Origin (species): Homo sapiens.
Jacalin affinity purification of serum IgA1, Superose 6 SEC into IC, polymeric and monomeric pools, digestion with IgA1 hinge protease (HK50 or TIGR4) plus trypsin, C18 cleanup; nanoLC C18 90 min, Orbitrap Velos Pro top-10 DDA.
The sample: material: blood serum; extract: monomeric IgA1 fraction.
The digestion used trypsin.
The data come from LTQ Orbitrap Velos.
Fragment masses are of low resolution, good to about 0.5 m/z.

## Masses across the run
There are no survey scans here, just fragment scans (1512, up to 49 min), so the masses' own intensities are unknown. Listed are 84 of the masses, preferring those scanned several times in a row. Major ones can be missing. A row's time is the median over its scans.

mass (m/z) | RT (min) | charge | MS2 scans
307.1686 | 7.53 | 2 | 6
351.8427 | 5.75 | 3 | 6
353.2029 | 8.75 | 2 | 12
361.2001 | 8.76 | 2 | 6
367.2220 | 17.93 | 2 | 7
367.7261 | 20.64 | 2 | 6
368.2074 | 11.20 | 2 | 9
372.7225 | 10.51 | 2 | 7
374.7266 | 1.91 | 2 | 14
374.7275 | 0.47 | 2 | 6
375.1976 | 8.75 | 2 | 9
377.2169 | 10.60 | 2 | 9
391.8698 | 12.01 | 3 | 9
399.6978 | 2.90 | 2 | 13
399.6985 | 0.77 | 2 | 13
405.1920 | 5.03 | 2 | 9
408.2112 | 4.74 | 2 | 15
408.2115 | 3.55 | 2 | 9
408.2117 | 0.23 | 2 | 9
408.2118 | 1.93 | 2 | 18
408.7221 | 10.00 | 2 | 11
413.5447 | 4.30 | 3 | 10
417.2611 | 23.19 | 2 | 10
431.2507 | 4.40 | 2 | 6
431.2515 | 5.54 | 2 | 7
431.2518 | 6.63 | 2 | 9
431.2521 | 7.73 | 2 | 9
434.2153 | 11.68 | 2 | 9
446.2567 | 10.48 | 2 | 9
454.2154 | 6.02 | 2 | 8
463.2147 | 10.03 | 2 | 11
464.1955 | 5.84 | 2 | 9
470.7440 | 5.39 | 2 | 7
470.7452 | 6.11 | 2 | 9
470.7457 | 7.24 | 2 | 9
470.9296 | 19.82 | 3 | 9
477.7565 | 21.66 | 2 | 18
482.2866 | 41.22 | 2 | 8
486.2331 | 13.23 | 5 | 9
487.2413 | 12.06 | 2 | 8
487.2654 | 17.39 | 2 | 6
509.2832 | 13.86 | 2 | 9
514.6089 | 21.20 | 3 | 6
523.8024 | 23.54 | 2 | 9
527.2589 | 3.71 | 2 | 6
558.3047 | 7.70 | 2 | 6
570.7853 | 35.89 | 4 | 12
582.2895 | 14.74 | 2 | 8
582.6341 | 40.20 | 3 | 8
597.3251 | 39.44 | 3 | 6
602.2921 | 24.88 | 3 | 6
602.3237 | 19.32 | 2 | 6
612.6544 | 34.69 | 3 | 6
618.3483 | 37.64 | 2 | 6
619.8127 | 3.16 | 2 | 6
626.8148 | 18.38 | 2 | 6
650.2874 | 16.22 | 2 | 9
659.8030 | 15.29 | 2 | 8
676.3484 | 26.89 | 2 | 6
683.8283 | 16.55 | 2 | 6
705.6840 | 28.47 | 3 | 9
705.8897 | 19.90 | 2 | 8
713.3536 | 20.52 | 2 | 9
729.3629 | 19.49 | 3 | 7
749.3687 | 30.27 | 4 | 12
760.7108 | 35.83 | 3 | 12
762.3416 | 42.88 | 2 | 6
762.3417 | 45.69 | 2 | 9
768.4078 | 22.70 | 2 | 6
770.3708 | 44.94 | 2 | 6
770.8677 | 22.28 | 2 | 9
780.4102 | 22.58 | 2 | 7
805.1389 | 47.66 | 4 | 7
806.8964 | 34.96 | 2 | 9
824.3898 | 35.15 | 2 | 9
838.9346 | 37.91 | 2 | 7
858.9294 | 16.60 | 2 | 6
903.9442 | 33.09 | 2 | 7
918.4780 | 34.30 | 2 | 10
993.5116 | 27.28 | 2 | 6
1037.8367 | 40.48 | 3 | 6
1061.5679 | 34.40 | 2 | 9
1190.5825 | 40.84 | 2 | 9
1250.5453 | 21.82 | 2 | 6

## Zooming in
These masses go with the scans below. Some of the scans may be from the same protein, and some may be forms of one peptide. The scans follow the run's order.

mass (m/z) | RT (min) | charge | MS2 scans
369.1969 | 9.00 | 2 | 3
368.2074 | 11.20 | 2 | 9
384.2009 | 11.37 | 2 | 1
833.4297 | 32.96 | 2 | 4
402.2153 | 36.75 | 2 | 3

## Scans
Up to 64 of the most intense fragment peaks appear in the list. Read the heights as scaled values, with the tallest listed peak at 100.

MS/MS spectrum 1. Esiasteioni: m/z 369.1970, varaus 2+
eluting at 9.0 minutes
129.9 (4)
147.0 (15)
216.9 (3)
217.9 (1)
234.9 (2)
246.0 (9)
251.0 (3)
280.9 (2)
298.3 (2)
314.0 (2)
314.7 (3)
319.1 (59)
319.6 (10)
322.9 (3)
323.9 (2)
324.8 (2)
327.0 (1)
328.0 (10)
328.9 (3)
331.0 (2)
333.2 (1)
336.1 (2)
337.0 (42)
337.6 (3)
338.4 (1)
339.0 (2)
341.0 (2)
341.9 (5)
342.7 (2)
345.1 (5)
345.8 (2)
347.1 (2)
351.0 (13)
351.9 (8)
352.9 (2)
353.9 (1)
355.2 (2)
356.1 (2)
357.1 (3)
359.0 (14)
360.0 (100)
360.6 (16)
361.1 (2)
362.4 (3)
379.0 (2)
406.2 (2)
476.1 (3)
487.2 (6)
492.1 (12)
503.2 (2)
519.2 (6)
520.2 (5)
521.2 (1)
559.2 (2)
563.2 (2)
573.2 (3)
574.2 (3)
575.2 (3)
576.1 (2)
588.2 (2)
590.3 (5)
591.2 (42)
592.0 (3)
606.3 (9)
Labelled peaks:
147.0	y1 +K
319.1	y3 +TA
503.2	y5 +SP
520.2	b5
591.2	b6 +A
216.9	b2-H2O
573.2	b6-H2O
492.1	a5
360.0	precursor-H2O++
521.2	b5 iso1
592.0	b6 iso1
Candidate: YASPTAK (35%) or MSSTLAK (25%) or something unlisted (40%)
Source protein: Complement C4-B (C4B, P0C0L5) (or a close relative), if the peptide is right

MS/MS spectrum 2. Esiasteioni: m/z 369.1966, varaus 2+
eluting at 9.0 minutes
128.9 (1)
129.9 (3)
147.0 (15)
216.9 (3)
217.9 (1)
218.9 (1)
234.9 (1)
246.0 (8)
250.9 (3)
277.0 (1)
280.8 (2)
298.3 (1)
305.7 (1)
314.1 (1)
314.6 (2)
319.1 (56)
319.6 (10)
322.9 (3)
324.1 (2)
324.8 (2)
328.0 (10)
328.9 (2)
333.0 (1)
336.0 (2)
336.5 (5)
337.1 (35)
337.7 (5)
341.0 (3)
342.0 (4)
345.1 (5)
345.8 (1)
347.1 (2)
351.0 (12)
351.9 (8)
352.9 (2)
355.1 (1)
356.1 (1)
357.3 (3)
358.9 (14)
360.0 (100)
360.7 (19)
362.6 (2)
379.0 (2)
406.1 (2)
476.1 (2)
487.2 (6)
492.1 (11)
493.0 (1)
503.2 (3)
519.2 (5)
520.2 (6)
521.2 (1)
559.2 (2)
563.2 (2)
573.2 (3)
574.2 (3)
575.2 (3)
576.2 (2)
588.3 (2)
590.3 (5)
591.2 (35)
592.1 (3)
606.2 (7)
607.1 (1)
Labelled peaks:
147.0	y1 +K
319.1	y3 +TA
503.2	y5 +SP
520.2	b5
591.2	b6 +A
573.2	b6-H2O
360.0	precursor-H2O++
521.2	b5 iso1
592.1	b6 iso1
Candidate: YASPTAK (40%) or something unlisted (60%)
Source protein: Complement C4-B (C4B, P0C0L5) (or a close relative), if the peptide is right

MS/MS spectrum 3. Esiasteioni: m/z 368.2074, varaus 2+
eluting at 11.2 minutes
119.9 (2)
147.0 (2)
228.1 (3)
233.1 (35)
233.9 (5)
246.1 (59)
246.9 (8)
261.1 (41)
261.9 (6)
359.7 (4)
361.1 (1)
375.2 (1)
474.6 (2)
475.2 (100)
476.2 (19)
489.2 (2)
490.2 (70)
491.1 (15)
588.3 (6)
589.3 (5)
Labelled peaks:
147.0	y1 +K
589.3	b6
228.1	b3-H2O
246.1	y2 or b3
490.2	y4 or b5
Candidate: SASIMVK (70%) or something unlisted (30%)
Source protein: Titin (TTN, Q8WZ42), if the peptide is right

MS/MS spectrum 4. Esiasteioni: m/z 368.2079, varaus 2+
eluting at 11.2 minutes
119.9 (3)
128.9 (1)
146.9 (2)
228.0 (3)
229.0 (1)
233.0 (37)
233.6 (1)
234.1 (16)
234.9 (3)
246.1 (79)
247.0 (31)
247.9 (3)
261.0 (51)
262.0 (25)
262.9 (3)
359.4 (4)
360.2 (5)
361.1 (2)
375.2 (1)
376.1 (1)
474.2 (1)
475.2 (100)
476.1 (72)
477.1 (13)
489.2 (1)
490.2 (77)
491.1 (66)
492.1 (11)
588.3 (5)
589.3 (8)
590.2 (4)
Labelled peaks:
146.9	y1 +K
589.3	b6
360.2	y3-NH3
246.1	b3 or y2
490.2	y4 or b5
590.2	b6 iso1
Candidate: SASIMVK (65%) or something unlisted (35%)
Source protein: Titin (TTN, Q8WZ42), if the peptide is right

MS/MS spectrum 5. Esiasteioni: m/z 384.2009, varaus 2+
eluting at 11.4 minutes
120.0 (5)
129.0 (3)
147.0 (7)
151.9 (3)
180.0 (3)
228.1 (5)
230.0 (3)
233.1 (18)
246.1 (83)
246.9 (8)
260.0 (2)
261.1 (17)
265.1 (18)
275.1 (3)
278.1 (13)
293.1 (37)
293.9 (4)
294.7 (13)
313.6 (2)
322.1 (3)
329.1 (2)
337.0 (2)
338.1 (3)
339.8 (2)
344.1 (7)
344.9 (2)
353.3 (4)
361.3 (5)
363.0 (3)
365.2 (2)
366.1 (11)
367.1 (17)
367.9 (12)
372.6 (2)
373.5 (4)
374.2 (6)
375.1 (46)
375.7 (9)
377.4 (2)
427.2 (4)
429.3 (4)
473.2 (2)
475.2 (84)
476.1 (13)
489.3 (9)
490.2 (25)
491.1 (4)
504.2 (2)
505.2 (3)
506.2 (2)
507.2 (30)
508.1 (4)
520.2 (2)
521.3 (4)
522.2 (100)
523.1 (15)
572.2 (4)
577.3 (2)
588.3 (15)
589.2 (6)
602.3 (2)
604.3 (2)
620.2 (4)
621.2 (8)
Labelled peaks:
147.0	y1 +K
246.1	y2 +V
475.2	y5 +AAS
293.1	b2 +EY
522.2	b5 +AAS
621.2	b6 +V
620.2	y6-H2O
275.1	b2-H2O
504.2	b5-H2O
265.1	a2
375.1	precursor-H2O++
476.1	y5 iso1
523.1	b5 iso1
Candidate: EYAASVK (30%) or something unlisted (70%)
Source protein: Immunoglobulin heavy variable 3-72 (IGHV3-72, A0A0B4J1Y9) (or a close relative), if the peptide is right

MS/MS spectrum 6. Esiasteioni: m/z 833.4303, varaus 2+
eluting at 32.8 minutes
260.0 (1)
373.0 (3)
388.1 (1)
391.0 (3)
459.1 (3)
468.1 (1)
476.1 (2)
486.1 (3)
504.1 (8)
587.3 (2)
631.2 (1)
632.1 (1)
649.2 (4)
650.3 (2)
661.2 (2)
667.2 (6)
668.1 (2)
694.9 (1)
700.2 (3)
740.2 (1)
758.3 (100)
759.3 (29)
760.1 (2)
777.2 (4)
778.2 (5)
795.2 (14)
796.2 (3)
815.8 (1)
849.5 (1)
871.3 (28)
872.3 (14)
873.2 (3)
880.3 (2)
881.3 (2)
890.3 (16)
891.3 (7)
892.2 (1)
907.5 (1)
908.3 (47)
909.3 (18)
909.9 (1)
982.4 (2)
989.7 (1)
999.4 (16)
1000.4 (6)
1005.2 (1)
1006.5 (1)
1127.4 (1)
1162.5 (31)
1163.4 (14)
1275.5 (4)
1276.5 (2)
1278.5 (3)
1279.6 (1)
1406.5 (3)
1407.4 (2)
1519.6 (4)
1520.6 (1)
Labelled peaks:
459.1	b4
1278.5	b11
890.3	b8-NH3
891.3	b8-NH3 iso1
1279.6	b11 iso1
Candidate: ELSEPDVHGQWKLK (25%) or something unlisted (75%)
Source protein: Titin (TTN, Q8WZ42), if the peptide is right

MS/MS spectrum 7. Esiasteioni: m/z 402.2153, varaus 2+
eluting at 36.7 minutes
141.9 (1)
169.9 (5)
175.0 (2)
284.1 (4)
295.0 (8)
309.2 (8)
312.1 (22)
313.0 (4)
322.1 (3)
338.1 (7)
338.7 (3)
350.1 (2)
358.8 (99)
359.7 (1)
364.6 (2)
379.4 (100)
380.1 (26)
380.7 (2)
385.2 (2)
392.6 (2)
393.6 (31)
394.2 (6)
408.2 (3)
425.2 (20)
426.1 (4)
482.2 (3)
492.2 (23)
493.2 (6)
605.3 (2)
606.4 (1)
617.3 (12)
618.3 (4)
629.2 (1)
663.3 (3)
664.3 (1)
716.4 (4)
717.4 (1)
Labelled peaks:
492.2	y4
312.1	b3 +PTL
284.1	a3
393.6	precursor-H2O++
493.2	y4 iso1
Candidate: PTLTESR (55%) or something unlisted (45%)
Source protein: Runt-related transcription factor 3 (RUNX3, Q13761), if the peptide is right

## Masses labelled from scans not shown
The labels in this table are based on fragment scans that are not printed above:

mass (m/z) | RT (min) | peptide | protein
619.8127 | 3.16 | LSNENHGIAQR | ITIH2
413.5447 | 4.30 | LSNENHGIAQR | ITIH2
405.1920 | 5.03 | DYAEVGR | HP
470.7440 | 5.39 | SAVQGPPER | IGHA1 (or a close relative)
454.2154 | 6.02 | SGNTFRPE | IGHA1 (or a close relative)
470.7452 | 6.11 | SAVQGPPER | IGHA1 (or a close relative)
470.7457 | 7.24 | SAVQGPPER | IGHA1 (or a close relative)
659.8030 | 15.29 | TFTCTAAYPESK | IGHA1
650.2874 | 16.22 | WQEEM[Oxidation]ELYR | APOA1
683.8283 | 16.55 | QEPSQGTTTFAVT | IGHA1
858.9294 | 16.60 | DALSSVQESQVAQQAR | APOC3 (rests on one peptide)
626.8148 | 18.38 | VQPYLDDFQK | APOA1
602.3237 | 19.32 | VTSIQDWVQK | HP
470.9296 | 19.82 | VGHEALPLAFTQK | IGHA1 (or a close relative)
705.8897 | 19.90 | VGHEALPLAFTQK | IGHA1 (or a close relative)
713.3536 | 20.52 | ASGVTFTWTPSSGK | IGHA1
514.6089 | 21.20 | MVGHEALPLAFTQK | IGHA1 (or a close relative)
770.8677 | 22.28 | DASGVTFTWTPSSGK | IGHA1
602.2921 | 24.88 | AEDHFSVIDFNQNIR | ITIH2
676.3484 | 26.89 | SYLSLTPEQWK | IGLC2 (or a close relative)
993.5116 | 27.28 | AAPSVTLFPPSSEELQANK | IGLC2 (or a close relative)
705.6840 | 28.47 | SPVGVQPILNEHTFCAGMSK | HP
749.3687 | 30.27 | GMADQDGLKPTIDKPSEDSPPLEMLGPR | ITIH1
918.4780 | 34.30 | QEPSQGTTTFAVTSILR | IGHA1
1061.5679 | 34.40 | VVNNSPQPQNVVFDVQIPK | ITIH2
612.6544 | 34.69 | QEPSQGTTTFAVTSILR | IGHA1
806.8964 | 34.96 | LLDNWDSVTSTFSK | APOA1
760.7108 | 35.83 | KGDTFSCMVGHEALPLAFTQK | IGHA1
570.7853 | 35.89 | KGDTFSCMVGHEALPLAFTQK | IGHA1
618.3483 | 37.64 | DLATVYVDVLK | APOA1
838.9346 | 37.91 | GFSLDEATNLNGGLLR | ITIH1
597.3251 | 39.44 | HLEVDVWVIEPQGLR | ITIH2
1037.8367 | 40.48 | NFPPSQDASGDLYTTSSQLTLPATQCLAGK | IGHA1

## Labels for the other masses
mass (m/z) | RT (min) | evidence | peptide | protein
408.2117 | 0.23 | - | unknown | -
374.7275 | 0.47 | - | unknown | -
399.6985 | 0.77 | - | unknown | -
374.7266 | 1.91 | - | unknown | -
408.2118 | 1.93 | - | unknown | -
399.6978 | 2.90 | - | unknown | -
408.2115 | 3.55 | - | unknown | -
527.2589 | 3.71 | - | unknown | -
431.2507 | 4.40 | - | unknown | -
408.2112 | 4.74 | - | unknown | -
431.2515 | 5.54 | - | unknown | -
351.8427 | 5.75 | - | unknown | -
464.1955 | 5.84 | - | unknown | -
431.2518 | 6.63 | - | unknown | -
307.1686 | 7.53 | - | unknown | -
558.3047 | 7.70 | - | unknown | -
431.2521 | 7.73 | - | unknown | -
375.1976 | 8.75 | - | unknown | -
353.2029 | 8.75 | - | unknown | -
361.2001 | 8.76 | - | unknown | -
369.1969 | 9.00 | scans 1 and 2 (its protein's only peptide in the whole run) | YASPTAK (only a guess) | C4B (or a close relative), if the peptide is right (rests on one peptide)
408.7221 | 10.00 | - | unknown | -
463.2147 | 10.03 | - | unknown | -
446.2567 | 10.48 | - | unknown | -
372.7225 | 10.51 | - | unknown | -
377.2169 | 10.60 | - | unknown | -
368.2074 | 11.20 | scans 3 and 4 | SASIMVK (uncertain) | TTN, if the peptide is right
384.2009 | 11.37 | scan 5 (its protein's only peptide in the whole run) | EYAASVK (only a guess) | IGHV3-72 (or a close relative), if the peptide is right (rests on one peptide)
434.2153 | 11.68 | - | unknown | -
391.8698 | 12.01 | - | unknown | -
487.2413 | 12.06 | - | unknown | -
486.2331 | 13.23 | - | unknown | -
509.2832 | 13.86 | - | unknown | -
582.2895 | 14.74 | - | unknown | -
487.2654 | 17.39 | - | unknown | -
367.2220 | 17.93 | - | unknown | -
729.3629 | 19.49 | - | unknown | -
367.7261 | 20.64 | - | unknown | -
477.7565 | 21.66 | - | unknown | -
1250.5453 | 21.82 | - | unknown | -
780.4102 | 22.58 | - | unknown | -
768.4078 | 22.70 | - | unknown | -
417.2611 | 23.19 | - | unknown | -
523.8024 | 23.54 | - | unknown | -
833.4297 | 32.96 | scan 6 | ELSEPDVHGQWKLK (only a guess) | TTN, if the peptide is right
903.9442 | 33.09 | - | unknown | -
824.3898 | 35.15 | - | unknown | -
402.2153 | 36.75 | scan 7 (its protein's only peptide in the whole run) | PTLTESR (uncertain) | RUNX3, if the peptide is right (rests on one peptide)
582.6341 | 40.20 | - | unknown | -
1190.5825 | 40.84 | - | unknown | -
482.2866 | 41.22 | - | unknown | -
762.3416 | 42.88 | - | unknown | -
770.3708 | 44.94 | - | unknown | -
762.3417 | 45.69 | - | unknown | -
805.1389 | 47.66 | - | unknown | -